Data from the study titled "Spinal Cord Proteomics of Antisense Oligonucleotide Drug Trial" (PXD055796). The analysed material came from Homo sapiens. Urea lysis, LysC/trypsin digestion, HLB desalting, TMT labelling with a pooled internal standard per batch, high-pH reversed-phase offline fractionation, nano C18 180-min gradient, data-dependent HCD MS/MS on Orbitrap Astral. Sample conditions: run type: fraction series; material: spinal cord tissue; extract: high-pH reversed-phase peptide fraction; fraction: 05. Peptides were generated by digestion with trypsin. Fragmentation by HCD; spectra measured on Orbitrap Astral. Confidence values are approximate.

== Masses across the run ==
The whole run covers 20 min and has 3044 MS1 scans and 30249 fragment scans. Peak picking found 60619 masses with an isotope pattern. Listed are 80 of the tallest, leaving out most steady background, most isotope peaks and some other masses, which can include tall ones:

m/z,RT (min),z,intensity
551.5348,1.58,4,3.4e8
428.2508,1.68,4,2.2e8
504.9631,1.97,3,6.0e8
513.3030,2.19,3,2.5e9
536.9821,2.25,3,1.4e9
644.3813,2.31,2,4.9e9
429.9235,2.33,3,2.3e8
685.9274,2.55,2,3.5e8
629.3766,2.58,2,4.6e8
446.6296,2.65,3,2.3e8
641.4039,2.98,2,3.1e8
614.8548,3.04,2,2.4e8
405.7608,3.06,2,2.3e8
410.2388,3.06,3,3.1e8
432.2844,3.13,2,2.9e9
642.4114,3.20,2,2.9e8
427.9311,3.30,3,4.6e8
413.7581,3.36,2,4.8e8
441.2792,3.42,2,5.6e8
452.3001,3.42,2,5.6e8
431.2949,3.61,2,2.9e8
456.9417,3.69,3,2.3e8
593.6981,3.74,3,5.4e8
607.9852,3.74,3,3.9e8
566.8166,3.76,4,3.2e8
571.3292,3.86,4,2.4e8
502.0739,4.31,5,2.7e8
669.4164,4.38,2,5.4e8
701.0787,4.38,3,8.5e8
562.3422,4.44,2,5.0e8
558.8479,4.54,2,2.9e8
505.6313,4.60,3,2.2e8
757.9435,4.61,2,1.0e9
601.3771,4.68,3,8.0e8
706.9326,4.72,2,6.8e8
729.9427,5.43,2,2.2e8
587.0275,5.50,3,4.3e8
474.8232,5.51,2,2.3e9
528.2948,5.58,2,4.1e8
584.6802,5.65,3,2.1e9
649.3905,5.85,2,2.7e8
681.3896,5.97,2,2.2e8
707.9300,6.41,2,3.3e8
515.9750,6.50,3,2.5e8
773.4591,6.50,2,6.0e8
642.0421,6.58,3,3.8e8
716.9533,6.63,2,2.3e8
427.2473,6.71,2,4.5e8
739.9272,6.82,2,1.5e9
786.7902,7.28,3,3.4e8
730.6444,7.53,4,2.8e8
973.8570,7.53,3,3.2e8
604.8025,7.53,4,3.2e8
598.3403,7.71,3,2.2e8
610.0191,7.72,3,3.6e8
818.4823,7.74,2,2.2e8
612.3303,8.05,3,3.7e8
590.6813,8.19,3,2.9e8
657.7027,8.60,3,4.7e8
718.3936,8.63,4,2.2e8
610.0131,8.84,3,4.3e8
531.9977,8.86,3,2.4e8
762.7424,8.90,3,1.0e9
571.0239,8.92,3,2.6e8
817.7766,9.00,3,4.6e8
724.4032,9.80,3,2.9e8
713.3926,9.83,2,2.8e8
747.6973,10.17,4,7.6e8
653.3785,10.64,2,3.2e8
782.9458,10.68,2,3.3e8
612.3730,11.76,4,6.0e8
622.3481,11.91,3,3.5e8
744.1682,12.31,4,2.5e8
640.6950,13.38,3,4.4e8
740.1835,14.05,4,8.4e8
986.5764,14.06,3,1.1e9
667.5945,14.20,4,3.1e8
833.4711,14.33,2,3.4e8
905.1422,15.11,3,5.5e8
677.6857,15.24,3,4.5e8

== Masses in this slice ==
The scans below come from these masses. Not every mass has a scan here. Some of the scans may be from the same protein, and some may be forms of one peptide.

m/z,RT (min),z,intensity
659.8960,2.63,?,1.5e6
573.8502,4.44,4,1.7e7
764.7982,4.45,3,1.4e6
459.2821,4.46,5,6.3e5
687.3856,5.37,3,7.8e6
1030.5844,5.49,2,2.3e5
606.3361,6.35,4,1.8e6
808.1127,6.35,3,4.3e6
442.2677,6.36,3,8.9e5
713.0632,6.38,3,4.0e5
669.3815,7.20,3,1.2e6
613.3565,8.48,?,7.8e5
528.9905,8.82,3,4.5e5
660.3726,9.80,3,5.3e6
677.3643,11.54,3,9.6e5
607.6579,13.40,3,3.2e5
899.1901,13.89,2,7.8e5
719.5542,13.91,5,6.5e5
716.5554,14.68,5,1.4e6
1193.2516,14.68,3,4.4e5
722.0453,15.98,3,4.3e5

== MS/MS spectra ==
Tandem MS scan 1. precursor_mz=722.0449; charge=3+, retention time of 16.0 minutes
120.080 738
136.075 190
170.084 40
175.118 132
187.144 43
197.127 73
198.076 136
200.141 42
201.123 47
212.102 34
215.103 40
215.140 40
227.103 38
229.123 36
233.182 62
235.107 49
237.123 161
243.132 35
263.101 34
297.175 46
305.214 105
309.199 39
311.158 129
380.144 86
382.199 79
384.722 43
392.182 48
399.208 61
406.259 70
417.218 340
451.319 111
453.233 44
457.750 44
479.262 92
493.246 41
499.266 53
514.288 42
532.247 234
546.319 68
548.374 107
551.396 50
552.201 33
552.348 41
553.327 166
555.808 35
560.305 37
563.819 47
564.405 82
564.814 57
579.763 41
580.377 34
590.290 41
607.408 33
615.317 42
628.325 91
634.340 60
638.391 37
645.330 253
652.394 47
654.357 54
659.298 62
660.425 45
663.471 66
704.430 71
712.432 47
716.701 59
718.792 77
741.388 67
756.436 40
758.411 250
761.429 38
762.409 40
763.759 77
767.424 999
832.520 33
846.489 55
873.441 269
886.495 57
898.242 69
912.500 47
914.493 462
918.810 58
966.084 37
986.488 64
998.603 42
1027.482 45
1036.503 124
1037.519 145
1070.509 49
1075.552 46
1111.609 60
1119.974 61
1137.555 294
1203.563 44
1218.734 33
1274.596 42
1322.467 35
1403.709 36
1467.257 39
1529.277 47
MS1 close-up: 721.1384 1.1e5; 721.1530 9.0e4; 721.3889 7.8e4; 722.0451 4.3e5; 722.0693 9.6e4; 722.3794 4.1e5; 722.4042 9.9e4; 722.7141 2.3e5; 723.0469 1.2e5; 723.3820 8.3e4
Candidates:
1) [+304.2071]-TFVDFLTYDILDQNR | 99%
Assigned peaks:
767.424	b4
120.080	immonium F
914.493	b5
417.218	y3
1137.555	y9
873.441	y7
645.330	y5
758.411	y6
532.247	y4
136.075	immonium Y
553.327	b2
175.118	y1
1036.503	y8
305.214	cleaved tag
380.144	internal-TYD
197.127	internal-LT-H2O
406.259	b1
741.388	y6-NH3
399.208	y3-H2O
886.495	a5
235.107	internal-DF-CO
392.182	internal-YDI
652.394	b3
187.144	internal-LT-CO
215.140	internal-LT
215.103	internal-VD
263.101	internal-DF

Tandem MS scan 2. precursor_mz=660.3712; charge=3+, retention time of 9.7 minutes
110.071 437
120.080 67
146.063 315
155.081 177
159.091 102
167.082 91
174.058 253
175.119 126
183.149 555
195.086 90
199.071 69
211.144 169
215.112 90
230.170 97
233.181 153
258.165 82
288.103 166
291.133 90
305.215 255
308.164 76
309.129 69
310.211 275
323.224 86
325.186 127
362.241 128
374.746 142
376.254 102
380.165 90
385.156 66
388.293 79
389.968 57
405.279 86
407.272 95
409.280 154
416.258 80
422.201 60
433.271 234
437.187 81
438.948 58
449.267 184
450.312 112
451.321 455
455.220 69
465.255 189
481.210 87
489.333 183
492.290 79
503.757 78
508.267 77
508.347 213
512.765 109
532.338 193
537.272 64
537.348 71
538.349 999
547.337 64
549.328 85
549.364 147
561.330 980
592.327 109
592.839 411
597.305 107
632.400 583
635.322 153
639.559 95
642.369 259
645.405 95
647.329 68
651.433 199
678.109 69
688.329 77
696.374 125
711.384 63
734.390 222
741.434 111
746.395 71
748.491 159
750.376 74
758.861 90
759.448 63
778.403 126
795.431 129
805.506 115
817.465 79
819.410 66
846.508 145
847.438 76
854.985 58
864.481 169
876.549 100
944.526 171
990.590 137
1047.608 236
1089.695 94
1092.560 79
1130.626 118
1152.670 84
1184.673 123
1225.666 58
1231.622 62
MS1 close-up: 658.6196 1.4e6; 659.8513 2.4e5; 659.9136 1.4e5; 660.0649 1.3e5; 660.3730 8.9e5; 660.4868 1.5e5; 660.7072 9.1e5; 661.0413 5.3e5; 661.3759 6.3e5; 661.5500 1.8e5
Candidates:
1) [+42.0106]-MNPIVVVHGGGAGPISK[+304.2071] | 99%
Assigned peaks:
538.349	y2
451.321	y1
110.071	immonium H
592.839	y10^2+
146.063	a1
310.211	internal-PIV
642.369	y11^2+
305.215	cleaved tag
174.058	b1
1047.608	y9
508.347	internal-PIVVV
651.433	y3
288.103	b2
748.491	y4
409.280	internal-PIVV
846.508	y15^2+
374.746	y4^2+
990.590	y8
795.431	b7
325.186	internal-NPI
778.403	b7-NH3
696.374	b6
1184.673	y10
805.506	y5
741.434	y13^2+
597.305	b5
876.549	y6
645.405	internal-PIVVVH
481.210	b4-NH3
309.129	internal-HGGG
385.156	b3
1231.622	b13

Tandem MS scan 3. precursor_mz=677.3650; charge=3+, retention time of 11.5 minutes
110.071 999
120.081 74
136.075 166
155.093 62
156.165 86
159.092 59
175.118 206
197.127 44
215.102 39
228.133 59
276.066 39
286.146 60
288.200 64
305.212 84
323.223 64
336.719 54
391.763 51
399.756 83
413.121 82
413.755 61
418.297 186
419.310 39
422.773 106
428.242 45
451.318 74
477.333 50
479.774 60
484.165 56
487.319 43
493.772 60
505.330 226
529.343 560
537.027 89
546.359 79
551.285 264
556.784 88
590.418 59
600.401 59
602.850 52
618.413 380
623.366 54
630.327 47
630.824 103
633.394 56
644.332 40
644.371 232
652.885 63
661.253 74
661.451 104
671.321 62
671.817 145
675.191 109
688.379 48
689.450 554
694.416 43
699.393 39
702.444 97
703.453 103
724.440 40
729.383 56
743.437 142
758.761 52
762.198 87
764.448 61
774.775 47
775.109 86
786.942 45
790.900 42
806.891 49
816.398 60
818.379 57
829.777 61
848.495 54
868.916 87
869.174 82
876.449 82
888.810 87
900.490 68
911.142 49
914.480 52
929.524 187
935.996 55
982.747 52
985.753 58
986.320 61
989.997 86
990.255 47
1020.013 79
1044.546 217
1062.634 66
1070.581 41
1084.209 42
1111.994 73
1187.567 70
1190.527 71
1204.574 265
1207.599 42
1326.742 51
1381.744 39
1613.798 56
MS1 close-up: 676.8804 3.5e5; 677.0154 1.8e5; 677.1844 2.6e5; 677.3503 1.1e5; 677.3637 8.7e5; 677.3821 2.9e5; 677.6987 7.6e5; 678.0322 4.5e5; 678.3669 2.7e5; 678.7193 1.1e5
Candidates:
1) [+304.2071]-LSLAHC[+57.0215]DWVDGLALR | 99%
Assigned peaks:
110.071	immonium H
529.343	y5
689.450	b4
618.413	b3
1204.574	y10
551.285	b7^2+
644.371	y6
505.330	b2
1044.546	y9
175.118	y1
929.524	y8
418.297	b1
743.437	y7
661.451	a4
305.212	cleaved tag
413.121	internal-HC[+57.0215]D
288.200	y2
671.321	y11^2+
413.755	b5^2+
493.772	b6^2+
600.401	b3-H2O
590.418	a3
159.092	immonium W
477.333	a2
806.891	y14^2+
487.319	b2-H2O
644.332	b8^2+
215.102	internal-VD
276.066	internal-C[+57.0215]D

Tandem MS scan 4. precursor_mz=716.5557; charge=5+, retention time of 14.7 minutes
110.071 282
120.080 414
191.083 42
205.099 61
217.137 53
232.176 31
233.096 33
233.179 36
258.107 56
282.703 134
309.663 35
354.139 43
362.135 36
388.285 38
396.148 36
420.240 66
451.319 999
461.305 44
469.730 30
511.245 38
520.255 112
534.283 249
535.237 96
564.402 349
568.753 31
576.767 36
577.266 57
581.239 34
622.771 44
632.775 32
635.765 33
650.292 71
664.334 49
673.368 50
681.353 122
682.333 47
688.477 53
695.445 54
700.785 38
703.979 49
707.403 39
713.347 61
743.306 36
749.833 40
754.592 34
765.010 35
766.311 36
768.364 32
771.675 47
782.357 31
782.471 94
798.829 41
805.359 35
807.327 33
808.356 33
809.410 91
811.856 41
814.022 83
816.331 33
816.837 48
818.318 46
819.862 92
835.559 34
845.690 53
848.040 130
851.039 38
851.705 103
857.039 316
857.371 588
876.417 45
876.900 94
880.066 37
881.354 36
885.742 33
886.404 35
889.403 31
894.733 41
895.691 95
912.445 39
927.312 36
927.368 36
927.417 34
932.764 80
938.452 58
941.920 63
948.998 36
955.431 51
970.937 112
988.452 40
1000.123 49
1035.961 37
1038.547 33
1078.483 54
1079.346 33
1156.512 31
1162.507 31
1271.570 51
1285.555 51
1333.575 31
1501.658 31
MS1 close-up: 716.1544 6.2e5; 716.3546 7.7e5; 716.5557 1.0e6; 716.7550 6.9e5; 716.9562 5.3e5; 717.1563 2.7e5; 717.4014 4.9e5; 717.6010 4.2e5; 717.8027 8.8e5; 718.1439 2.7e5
Candidates:
1) [+304.2071]-DNFQETMEAMHIMGFSHEEILSMLK[+304.2071] with an M+2 precursor | 99%
Assigned peaks:
451.319	y1
857.371	b19^3+ M+1
120.080	immonium F
564.402	y2
857.039	b19^3+
110.071	immonium H
534.283	b2
282.703	y2^2+
681.353	b3
782.471	y4
819.862	b11^2+
809.410	b4
814.022	b18^3+
420.240	b1
941.920	b13^2+
205.099	internal-TM-CO
938.452	b5
258.107	internal-QE
1078.483	b16-H2O^2+
695.445	y3
354.139	internal-SHE
894.733	b20^3+
396.148	internal-HEE
362.135	internal-ETM
233.096	internal-TM
1038.547	y15^2+
1501.658	b10

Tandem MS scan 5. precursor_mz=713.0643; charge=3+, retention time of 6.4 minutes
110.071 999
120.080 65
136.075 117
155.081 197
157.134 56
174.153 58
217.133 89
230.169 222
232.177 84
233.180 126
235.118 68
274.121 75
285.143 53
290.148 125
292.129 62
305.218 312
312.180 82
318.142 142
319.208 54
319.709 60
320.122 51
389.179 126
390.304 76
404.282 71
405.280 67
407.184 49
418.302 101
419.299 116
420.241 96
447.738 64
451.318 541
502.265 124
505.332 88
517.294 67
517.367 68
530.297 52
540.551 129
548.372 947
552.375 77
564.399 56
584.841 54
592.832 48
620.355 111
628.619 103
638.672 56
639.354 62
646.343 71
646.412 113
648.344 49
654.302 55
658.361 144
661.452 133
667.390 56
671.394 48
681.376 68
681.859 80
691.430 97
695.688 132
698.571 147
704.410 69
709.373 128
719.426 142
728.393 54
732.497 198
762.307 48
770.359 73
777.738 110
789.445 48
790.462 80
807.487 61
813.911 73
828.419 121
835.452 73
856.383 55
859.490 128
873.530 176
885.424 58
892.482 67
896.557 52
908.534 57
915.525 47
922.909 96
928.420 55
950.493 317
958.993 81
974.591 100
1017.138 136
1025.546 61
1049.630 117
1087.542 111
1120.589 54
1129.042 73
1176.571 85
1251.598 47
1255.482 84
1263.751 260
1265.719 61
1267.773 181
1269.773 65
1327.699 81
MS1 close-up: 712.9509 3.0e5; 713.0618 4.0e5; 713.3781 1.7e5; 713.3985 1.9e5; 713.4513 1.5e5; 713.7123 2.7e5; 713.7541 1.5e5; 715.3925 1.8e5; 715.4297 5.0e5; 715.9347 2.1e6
Candidates:
1) [+304.2071]-SIDVAC[+57.0215]HPGYALPK[+304.2071] with an M+1 precursor | 99%
Assigned peaks:
110.071	immonium H
548.372	y2
451.318	y1
950.493	b6
732.497	y4
318.142	internal-PGY
719.426	b4
661.452	y3
709.373	y10^2+
389.179	internal-PGYA
502.265	internal-PGYAL
1049.630	y7
136.075	immonium Y
1087.542	b7
620.355	b3
691.430	a4
505.332	b2
790.462	b5
292.129	internal-GYA

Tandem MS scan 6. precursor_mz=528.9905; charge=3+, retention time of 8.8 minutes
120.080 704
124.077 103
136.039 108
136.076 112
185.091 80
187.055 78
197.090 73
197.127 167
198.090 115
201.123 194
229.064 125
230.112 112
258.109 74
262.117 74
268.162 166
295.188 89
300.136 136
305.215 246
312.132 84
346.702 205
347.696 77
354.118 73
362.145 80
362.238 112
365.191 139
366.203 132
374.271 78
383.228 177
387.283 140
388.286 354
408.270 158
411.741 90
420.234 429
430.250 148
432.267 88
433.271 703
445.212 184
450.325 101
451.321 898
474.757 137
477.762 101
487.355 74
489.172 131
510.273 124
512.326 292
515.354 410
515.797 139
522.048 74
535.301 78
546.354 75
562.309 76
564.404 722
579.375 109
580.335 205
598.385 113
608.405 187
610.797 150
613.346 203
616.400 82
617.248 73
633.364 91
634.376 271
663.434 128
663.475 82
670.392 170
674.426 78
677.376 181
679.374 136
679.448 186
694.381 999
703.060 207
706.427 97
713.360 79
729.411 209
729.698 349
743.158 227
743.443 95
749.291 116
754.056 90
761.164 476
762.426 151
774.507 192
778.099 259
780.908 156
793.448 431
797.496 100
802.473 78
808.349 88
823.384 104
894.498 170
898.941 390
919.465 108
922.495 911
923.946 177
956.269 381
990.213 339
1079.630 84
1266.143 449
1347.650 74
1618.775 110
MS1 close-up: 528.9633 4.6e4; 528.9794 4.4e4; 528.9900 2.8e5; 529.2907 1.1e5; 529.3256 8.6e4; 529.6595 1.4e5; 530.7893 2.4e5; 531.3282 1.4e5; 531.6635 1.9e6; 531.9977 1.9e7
Candidates:
1) [+304.2071]-QFNVEVLK[+304.2071] | 99%
Assigned peaks:
694.381	b3
922.495	b5
451.321	y1
564.404	y2
120.080	immonium F
433.271	b1
793.448	b4
305.215	cleaved tag
580.335	b2
774.507	y4-H2O
894.498	a5
663.475	y3

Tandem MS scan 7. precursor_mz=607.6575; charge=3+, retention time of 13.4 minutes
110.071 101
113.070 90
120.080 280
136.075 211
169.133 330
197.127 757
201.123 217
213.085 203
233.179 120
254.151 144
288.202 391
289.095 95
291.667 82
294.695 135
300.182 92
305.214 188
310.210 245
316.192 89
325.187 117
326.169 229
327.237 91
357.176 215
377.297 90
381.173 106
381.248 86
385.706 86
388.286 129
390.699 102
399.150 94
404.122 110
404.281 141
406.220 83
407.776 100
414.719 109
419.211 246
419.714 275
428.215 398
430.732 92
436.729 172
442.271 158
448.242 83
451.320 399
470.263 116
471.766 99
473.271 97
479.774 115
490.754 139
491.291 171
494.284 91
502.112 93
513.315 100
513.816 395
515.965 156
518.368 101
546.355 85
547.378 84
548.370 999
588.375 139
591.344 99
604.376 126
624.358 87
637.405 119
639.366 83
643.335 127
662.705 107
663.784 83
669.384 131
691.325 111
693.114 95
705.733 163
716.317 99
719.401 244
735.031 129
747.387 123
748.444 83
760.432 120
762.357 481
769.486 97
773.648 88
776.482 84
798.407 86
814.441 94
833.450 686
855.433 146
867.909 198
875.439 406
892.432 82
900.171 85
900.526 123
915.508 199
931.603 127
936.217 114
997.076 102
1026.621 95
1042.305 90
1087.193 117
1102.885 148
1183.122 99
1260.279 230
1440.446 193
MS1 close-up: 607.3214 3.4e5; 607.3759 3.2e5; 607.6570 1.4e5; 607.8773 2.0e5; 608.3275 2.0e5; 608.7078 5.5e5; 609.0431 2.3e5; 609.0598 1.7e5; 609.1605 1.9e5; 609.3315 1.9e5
Candidates:
1) [+304.2071]-WLDNILAC[+57.0215]QDLR | 99%
Assigned peaks:
833.450	b4
762.357	y6
875.439	y7
288.202	y2
719.401	b3
305.214	cleaved tag
491.291	b1
604.376	b2
691.325	y5

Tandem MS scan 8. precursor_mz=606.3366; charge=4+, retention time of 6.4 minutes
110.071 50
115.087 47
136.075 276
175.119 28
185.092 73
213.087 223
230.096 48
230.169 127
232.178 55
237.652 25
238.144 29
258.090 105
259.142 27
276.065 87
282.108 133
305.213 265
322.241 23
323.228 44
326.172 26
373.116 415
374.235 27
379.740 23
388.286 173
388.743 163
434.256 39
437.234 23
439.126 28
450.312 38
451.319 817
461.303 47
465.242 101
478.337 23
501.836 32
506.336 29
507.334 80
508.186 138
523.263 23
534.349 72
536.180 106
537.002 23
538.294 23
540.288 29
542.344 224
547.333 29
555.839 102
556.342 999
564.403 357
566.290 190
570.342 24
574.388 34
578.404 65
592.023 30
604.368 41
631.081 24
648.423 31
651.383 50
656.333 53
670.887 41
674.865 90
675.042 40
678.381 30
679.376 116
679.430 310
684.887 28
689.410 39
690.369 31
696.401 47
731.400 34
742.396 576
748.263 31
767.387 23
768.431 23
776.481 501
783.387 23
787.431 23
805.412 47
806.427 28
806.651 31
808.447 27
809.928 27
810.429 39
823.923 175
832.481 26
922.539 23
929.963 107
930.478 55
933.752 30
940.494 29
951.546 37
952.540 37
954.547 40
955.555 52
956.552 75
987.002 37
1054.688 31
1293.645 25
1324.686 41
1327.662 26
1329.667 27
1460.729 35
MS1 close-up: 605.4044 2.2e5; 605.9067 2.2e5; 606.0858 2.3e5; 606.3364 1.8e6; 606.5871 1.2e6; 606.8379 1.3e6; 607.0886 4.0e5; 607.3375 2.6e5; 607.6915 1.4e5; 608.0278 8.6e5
Candidates:
1) [+304.2071]-C[+57.0215]TLK[+304.2071]PC[+57.0215]DYPDIK[+304.2071] | 99%
Assigned peaks:
556.342	b4^2+
451.319	y1
742.396	b7^2+
776.481	y4
373.116	internal-PC[+57.0215]D
564.403	y2
679.430	y3
136.075	immonium Y
305.213	cleaved tag
213.087	internal-PD
566.290	b2
823.923	b8^2+
388.743	y4^2+
679.376	b3
929.963	b10^2+
536.180	internal-PC[+57.0215]DY
258.090	internal-PC[+57.0215]
465.242	b1
276.065	internal-C[+57.0215]D
185.092	internal-PD-CO
656.333	y8^2+
651.383	a3
230.096	internal-PC[+57.0215]-CO
805.412	internal-K[+304.2071]PC[+57.0215]D
748.263	internal-PC[+57.0215]DYPD
547.333	b4-H2O^2+
684.887	b6^2+
439.126	internal-C[+57.0215]DY
326.172	internal-PDI
1293.645	y8-H2O
538.294	a2
379.740	y4-H2O^2+

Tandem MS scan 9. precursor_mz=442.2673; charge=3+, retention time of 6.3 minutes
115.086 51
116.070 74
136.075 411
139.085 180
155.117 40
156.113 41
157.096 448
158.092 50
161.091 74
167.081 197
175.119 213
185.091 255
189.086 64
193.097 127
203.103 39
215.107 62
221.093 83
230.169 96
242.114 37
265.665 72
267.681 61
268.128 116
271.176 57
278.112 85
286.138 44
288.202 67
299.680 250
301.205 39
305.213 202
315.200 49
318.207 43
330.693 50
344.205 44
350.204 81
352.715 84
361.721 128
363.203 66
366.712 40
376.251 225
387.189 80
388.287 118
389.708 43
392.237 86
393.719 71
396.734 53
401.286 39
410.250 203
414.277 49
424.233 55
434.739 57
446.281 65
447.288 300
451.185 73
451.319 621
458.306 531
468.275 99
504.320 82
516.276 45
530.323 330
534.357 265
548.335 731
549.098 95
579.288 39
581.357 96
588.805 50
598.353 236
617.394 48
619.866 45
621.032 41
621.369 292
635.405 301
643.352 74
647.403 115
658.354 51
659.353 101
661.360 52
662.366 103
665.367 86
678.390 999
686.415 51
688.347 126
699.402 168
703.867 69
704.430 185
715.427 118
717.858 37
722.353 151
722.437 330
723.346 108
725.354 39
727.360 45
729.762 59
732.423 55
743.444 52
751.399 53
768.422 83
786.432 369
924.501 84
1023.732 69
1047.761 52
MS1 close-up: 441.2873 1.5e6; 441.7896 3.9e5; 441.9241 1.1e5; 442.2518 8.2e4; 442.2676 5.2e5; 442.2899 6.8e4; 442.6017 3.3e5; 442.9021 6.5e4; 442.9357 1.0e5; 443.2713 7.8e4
Candidates:
1) [+304.2071]-AATVGYGILR | 99%
Assigned peaks:
678.390	y6
548.335	b3
458.306	y4
136.075	immonium Y
530.323	b3-H2O
447.288	b2
621.369	y5
376.251	b1
175.119	y1
305.213	cleaved tag
704.430	b5
647.403	b4
278.112	internal-GYG
924.501	b7
288.202	y2
271.176	y2-NH3
661.360	y6-NH3
686.415	b5-H2O
158.092	y1-NH3
401.286	y3

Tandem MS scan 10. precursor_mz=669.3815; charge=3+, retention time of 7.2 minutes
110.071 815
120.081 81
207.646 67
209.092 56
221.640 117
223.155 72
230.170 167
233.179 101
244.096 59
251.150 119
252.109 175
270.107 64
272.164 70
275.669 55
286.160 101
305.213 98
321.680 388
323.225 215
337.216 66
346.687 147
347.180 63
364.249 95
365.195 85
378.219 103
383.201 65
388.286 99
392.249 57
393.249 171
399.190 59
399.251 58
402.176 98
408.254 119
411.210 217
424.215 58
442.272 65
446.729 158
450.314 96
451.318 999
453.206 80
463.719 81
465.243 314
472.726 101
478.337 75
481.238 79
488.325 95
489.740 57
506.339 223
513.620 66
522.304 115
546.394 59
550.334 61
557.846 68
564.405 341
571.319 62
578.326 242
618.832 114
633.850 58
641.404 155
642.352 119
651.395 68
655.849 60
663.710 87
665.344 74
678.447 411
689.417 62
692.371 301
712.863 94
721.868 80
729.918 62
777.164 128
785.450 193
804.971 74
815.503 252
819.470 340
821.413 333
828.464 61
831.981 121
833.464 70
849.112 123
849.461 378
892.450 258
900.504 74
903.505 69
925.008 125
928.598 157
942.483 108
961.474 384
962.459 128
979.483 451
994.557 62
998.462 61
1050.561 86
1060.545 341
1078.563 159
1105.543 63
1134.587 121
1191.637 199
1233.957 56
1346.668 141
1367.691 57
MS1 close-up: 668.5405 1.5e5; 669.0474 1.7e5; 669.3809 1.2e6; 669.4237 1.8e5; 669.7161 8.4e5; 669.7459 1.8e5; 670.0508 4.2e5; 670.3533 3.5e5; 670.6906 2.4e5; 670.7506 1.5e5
Candidates:
1) [+304.2071]-C[+57.0215]LNEASVLHNLK[+304.2071] | 99%
Assigned peaks:
451.318	y1
110.071	immonium H
979.483	b6
678.447	y3
961.474	b6-H2O
564.405	y2
1060.545	b7-H2O
821.413	b4
465.243	b1
692.371	b3
892.450	b5
815.503	y4
578.326	b2
1191.637	b8
252.109	internal-HN
1078.563	b7
928.598	y5
962.459	b6-NH3
408.254	y4^2+
251.150	internal-LH
305.213	cleaved tag
712.863	b10-H2O^2+
663.710	p-NH3^3+
1050.561	a7
365.195	internal-LHN
721.868	b10^2+
223.155	internal-LH-CO
557.846	y7^2+
550.334	a2
655.849	b9-H2O^2+
546.394	y2-H2O

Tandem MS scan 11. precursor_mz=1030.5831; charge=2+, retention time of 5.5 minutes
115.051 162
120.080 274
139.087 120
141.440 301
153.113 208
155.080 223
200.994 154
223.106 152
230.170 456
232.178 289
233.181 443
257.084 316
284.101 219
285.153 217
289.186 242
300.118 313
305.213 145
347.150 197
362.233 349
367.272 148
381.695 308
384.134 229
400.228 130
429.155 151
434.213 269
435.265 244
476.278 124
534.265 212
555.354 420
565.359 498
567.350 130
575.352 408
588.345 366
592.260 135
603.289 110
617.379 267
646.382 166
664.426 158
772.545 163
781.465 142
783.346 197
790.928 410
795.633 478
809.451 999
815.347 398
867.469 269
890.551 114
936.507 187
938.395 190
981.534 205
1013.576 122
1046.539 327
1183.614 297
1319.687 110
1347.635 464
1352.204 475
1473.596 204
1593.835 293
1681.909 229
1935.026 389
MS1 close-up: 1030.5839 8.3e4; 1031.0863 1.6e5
Candidates:
1) [+304.2071]-GNVAYATSTGGIVNK[+304.2071] | 99%
Assigned peaks:
809.451	b5
565.359	y2
575.352	b3
362.233	b1
1681.909	y14-NH3
981.534	b7
646.382	b4
664.426	y3
305.213	cleaved tag
476.278	b2

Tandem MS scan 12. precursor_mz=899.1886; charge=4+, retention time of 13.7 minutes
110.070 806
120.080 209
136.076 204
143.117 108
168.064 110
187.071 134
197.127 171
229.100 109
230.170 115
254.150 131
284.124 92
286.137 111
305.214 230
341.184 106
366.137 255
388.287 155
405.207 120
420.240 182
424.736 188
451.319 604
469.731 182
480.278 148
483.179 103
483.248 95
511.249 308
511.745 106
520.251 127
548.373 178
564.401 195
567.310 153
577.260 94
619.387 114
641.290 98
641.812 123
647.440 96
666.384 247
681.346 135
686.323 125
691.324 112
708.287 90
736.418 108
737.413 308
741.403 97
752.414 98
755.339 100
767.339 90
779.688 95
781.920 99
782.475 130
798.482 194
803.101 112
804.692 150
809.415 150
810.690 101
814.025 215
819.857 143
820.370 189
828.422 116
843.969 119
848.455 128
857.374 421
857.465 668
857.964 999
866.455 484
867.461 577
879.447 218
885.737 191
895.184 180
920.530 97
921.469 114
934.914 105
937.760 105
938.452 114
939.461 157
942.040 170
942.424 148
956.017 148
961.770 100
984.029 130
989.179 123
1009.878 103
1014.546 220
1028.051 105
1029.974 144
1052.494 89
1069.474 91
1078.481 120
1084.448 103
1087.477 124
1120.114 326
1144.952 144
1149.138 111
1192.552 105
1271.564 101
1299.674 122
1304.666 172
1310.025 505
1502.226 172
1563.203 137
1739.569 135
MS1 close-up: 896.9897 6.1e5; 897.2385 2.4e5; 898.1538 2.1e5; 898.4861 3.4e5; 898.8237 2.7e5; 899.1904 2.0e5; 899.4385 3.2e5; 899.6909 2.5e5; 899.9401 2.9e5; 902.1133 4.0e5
Candidates:
1) [+304.2071]-DNFQETMEAMHIM[+15.9949]GFSHEEILSMLK[+304.2071] with an M+1 precursor | 55%
2) [+304.2071]-DNFQETMEAMHIMGFSHEEILSM[+15.9949]LK[+304.2071] with an M+1 precursor | 30%
The site of the modification is ambiguous.
Assigned peaks, assuming the first:
110.070	immonium H
451.319	y1
305.214	cleaved tag
120.080	immonium F
564.401	y2
420.240	b1
939.461	b5 M+1
809.415	b4
819.857	b11^2+
1563.203	b24-NH3^2+
681.346	b3
782.475	y4
938.452	b5
921.469	y13^2+
937.760	b21^3+

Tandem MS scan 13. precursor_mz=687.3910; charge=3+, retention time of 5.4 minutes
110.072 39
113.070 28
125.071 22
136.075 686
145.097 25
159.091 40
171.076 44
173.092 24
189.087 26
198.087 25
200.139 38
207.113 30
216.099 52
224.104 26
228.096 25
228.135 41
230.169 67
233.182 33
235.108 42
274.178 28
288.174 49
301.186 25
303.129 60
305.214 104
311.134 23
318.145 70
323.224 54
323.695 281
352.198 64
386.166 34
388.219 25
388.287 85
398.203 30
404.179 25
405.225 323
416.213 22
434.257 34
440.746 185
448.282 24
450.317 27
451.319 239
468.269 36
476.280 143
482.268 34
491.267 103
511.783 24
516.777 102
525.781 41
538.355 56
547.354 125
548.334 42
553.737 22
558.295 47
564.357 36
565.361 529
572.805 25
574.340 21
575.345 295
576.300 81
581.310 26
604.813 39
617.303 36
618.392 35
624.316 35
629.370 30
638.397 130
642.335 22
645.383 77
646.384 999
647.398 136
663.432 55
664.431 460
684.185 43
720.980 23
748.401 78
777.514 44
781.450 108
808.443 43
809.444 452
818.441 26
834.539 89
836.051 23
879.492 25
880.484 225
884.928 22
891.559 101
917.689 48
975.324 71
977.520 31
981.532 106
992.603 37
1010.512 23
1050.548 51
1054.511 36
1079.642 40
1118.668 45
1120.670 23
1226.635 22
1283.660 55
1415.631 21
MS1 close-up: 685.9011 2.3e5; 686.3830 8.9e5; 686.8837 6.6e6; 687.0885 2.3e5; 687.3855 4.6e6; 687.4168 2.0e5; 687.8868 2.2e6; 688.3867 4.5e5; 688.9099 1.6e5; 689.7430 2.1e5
Same neutral mass as scan 11, at another charge and at about the same time. Recurring here: that scan's b2, b3, b4, b5, b7, y2 and y3.
Candidates:
1) [+304.2071]-GNVAYATSTGGIVNK[+304.2071] | 99%
Assigned peaks:
646.384	b4
136.075	immonium Y
565.361	y2
664.431	y3
809.444	b5
575.345	b3
451.319	y1
880.484	b6
476.280	b2
647.398	y3-NH3
547.354	a3
781.450	a5
981.532	b7
305.214	cleaved tag
891.559	y6
834.539	y5
303.129	internal-STGG
1283.660	b11
216.099	internal-TGG
1050.548	b8-H2O
171.076	internal-TS-H2O
777.514	y4
548.334	y2-NH3
235.108	internal-AY
228.135	internal-GGI
1079.642	y8
992.603	y7
618.392	a4
207.113	internal-AY-CO
189.087	internal-TS
198.087	internal-TGG-H2O
145.097	internal-AT-CO
173.092	internal-AT
448.282	a2
1226.635	b10

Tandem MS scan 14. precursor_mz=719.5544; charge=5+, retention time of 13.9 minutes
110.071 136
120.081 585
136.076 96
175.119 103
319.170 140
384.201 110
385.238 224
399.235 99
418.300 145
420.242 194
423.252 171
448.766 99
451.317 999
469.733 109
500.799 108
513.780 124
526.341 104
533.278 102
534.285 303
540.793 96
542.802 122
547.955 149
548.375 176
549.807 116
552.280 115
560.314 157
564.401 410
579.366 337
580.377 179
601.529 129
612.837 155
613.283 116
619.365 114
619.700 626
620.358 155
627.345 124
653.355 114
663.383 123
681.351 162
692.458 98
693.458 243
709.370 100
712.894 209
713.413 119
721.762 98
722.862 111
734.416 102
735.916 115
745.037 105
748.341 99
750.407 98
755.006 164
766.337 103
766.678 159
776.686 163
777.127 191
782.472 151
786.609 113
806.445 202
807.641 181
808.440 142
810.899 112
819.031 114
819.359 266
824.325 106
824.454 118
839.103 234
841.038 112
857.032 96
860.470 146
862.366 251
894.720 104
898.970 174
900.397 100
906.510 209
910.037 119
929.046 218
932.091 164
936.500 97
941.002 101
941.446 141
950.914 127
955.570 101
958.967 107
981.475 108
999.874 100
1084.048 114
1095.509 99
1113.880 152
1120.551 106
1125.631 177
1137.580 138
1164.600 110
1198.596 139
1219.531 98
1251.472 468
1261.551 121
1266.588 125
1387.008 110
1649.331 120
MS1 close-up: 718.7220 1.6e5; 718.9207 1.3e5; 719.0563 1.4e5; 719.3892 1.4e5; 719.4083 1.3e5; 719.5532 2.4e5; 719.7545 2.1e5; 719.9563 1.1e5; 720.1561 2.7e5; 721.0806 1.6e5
Candidates:
1) [+304.2071]-DNFQETM[+15.9949]EAMHIMGFSHEEILSMLK[+304.2071] with an M+1 precursor | 30%
2) [+304.2071]-DNFQETMEAM[+15.9949]HIMGFSHEEILSMLK[+304.2071] with an M+1 precursor | 25%
3) [+304.2071]-DNFQETMEAMHIM[+15.9949]GFSHEEILSMLK[+304.2071] with an M+1 precursor | 25%
The site of the modification is ambiguous.
Assigned peaks, assuming the first:
451.317	y1
120.081	immonium F
564.401	y2
534.285	b2
819.359	b18^3+
862.366	b19^3+
420.242	b1
681.351	b3
782.472	y4
110.071	immonium H
653.355	a3
1219.531	b18-H2O^2+

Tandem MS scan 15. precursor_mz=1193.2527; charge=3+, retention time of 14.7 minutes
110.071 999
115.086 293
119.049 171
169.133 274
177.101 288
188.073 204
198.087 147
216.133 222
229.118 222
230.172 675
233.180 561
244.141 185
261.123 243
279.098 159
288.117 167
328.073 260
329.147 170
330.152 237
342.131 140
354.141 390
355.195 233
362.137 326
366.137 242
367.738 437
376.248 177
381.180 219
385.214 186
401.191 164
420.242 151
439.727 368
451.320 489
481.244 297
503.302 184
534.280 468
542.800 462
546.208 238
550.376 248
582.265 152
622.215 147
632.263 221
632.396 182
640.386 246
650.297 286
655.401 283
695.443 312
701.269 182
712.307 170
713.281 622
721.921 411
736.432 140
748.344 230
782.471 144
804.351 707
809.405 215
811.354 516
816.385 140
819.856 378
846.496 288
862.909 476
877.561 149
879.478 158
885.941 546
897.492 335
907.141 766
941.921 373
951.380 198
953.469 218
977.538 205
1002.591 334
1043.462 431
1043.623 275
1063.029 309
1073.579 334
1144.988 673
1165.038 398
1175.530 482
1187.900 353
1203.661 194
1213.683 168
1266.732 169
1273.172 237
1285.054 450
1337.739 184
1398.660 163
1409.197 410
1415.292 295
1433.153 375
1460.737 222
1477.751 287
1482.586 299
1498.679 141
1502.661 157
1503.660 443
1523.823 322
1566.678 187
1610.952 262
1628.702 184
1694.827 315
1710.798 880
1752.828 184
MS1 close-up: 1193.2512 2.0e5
Candidates:
1) [+304.2071]-DNFQETMEAMHIMGFSHEEILSMLK[+304.2071] with an M+1 precursor | 90%
Assigned peaks:
110.071	immonium H
811.354	b11-NH3^2+
451.320	y1
534.280	b2
1285.054	b19^2+
819.856	b11^2+
1433.153	b22-NH3^2+
941.921	b13^2+
695.443	y3
809.405	b4
1266.732	y8
420.242	b1
877.561	y5-H2O
782.471	y4
1498.679	b23-NH3^2+

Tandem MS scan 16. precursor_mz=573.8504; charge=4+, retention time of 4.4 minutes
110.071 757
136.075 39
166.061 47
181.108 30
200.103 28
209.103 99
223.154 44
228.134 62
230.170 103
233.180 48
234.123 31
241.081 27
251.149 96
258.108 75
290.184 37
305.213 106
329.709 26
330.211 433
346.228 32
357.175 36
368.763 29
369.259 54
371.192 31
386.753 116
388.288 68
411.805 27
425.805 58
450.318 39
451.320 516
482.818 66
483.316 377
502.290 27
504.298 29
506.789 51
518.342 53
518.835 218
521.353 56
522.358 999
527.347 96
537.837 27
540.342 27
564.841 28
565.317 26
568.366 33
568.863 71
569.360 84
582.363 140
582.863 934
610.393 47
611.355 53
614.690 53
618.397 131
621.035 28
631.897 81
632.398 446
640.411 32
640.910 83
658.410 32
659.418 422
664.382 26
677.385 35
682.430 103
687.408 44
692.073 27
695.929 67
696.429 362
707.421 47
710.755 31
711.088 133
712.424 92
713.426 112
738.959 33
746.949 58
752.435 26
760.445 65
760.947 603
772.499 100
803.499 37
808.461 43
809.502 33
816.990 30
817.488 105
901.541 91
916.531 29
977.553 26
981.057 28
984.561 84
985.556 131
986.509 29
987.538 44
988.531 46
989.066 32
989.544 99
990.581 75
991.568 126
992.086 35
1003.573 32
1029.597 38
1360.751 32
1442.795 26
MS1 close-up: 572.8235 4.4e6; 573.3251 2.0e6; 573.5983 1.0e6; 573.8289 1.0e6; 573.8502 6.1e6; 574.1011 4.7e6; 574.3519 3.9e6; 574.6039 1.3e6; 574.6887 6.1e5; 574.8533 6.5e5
Candidates:
1) [+304.2071]-K[+304.2071]LDAQVQELHAK[+304.2071] | 99%
Assigned peaks:
522.358	y2
582.863	b5^2+
110.071	immonium H
760.947	b8^2+
451.320	y1
632.398	b6^2+
330.211	y3^2+
659.418	y3
483.316	b3^2+
696.429	b7^2+
518.835	b4^2+
386.753	y4^2+
305.213	cleaved tag
817.488	b9^2+
772.499	y4
209.103	internal-HA
251.149	internal-LH
901.541	y5
258.108	internal-QE
228.134	internal-QV
425.805	b2^2+
369.259	b1^2+
614.690	b11^3+
506.789	y6-NH3^2+
223.154	internal-LH-CO
1029.597	y6
357.175	internal-VQE
371.192	internal-QEL
181.108	internal-HA-CO
564.841	y7^2+
200.103	internal-AQ
752.435	b8-NH3^2+
1442.795	y10
664.382	y9^2+

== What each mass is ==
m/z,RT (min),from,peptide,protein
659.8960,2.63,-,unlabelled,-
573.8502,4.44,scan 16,[+304.2071]-K[+304.2071]LDAQVQELHAK[+304.2071],MYH10
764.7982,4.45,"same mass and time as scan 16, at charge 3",[+304.2071]-K[+304.2071]LDAQVQELHAK[+304.2071],MYH10
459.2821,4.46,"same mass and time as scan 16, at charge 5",[+304.2071]-K[+304.2071]LDAQVQELHAK[+304.2071],MYH10
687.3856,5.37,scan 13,[+304.2071]-GNVAYATSTGGIVNK[+304.2071],ASRGL1
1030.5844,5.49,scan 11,[+304.2071]-GNVAYATSTGGIVNK[+304.2071],ASRGL1
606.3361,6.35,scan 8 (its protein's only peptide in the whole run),[+304.2071]-C[+57.0215]TLK[+304.2071]PC[+57.0215]DYPDIK[+304.2071],CFH (rests on one peptide)
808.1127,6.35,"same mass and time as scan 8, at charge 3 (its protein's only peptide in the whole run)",[+304.2071]-C[+57.0215]TLK[+304.2071]PC[+57.0215]DYPDIK[+304.2071],CFH (rests on one peptide)
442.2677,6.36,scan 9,[+304.2071]-AATVGYGILR,ASRGL1
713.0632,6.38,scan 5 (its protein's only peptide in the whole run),[+304.2071]-SIDVAC[+57.0215]HPGYALPK[+304.2071] with an M+1 precursor,CFH (rests on one peptide)
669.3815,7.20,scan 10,[+304.2071]-C[+57.0215]LNEASVLHNLK[+304.2071],MYH10 (or a close relative)
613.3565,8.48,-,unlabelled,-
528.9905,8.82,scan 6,[+304.2071]-QFNVEVLK[+304.2071],FRY
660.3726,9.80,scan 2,[+42.0106]-MNPIVVVHGGGAGPISK[+304.2071],ASRGL1
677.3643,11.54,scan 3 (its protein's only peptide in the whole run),[+304.2071]-LSLAHC[+57.0215]DWVDGLALR,FBXL15 (rests on one peptide)
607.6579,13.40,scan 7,[+304.2071]-WLDNILAC[+57.0215]QDLR,FRY
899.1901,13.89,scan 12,[+304.2071]-DNFQETMEAMHIM[+15.9949]GFSHEEILSMLK[+304.2071] with an M+1 precursor (site uncertain),MYH10
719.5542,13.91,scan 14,[+304.2071]-DNFQETM[+15.9949]EAMHIMGFSHEEILSMLK[+304.2071] with an M+1 precursor (only a guess),"MYH10, if the peptide is right"
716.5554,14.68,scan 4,[+304.2071]-DNFQETMEAMHIMGFSHEEILSMLK[+304.2071] with an M+2 precursor,MYH10
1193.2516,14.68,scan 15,[+304.2071]-DNFQETMEAMHIMGFSHEEILSMLK[+304.2071] with an M+1 precursor,MYH10
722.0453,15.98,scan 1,[+304.2071]-TFVDFLTYDILDQNR,GSTM3

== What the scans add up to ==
- Scans 2, 9, 11 and 13: 3 peptides of Isoaspartyl peptidase/L-asparaginase (ASRGL1, Q7L266). These scans cover residues 1-17, 30-39 and 178-192 of its 308 residues.
- Scans 4, 10, 12, 15 and 16: 3 peptides of Myosin-10 (MYH10, P35580). These scans cover residues 95-106, 324-348 and 1256-1267 of its 1976 residues. 1 of the peptides could also come from a close relative. Scan 14 may belong here too.
- Scans 5 and 8: 2 peptides of Complement factor H (CFH, P08603). These scans cover residues 320-331 and 411-424 of its 1231 residues.
- Scans 6 and 7: 2 peptides of Protein furry homolog (FRY, Q5TBA9). These scans cover residues 1186-1197 and 2262-2269 of its 3013 residues.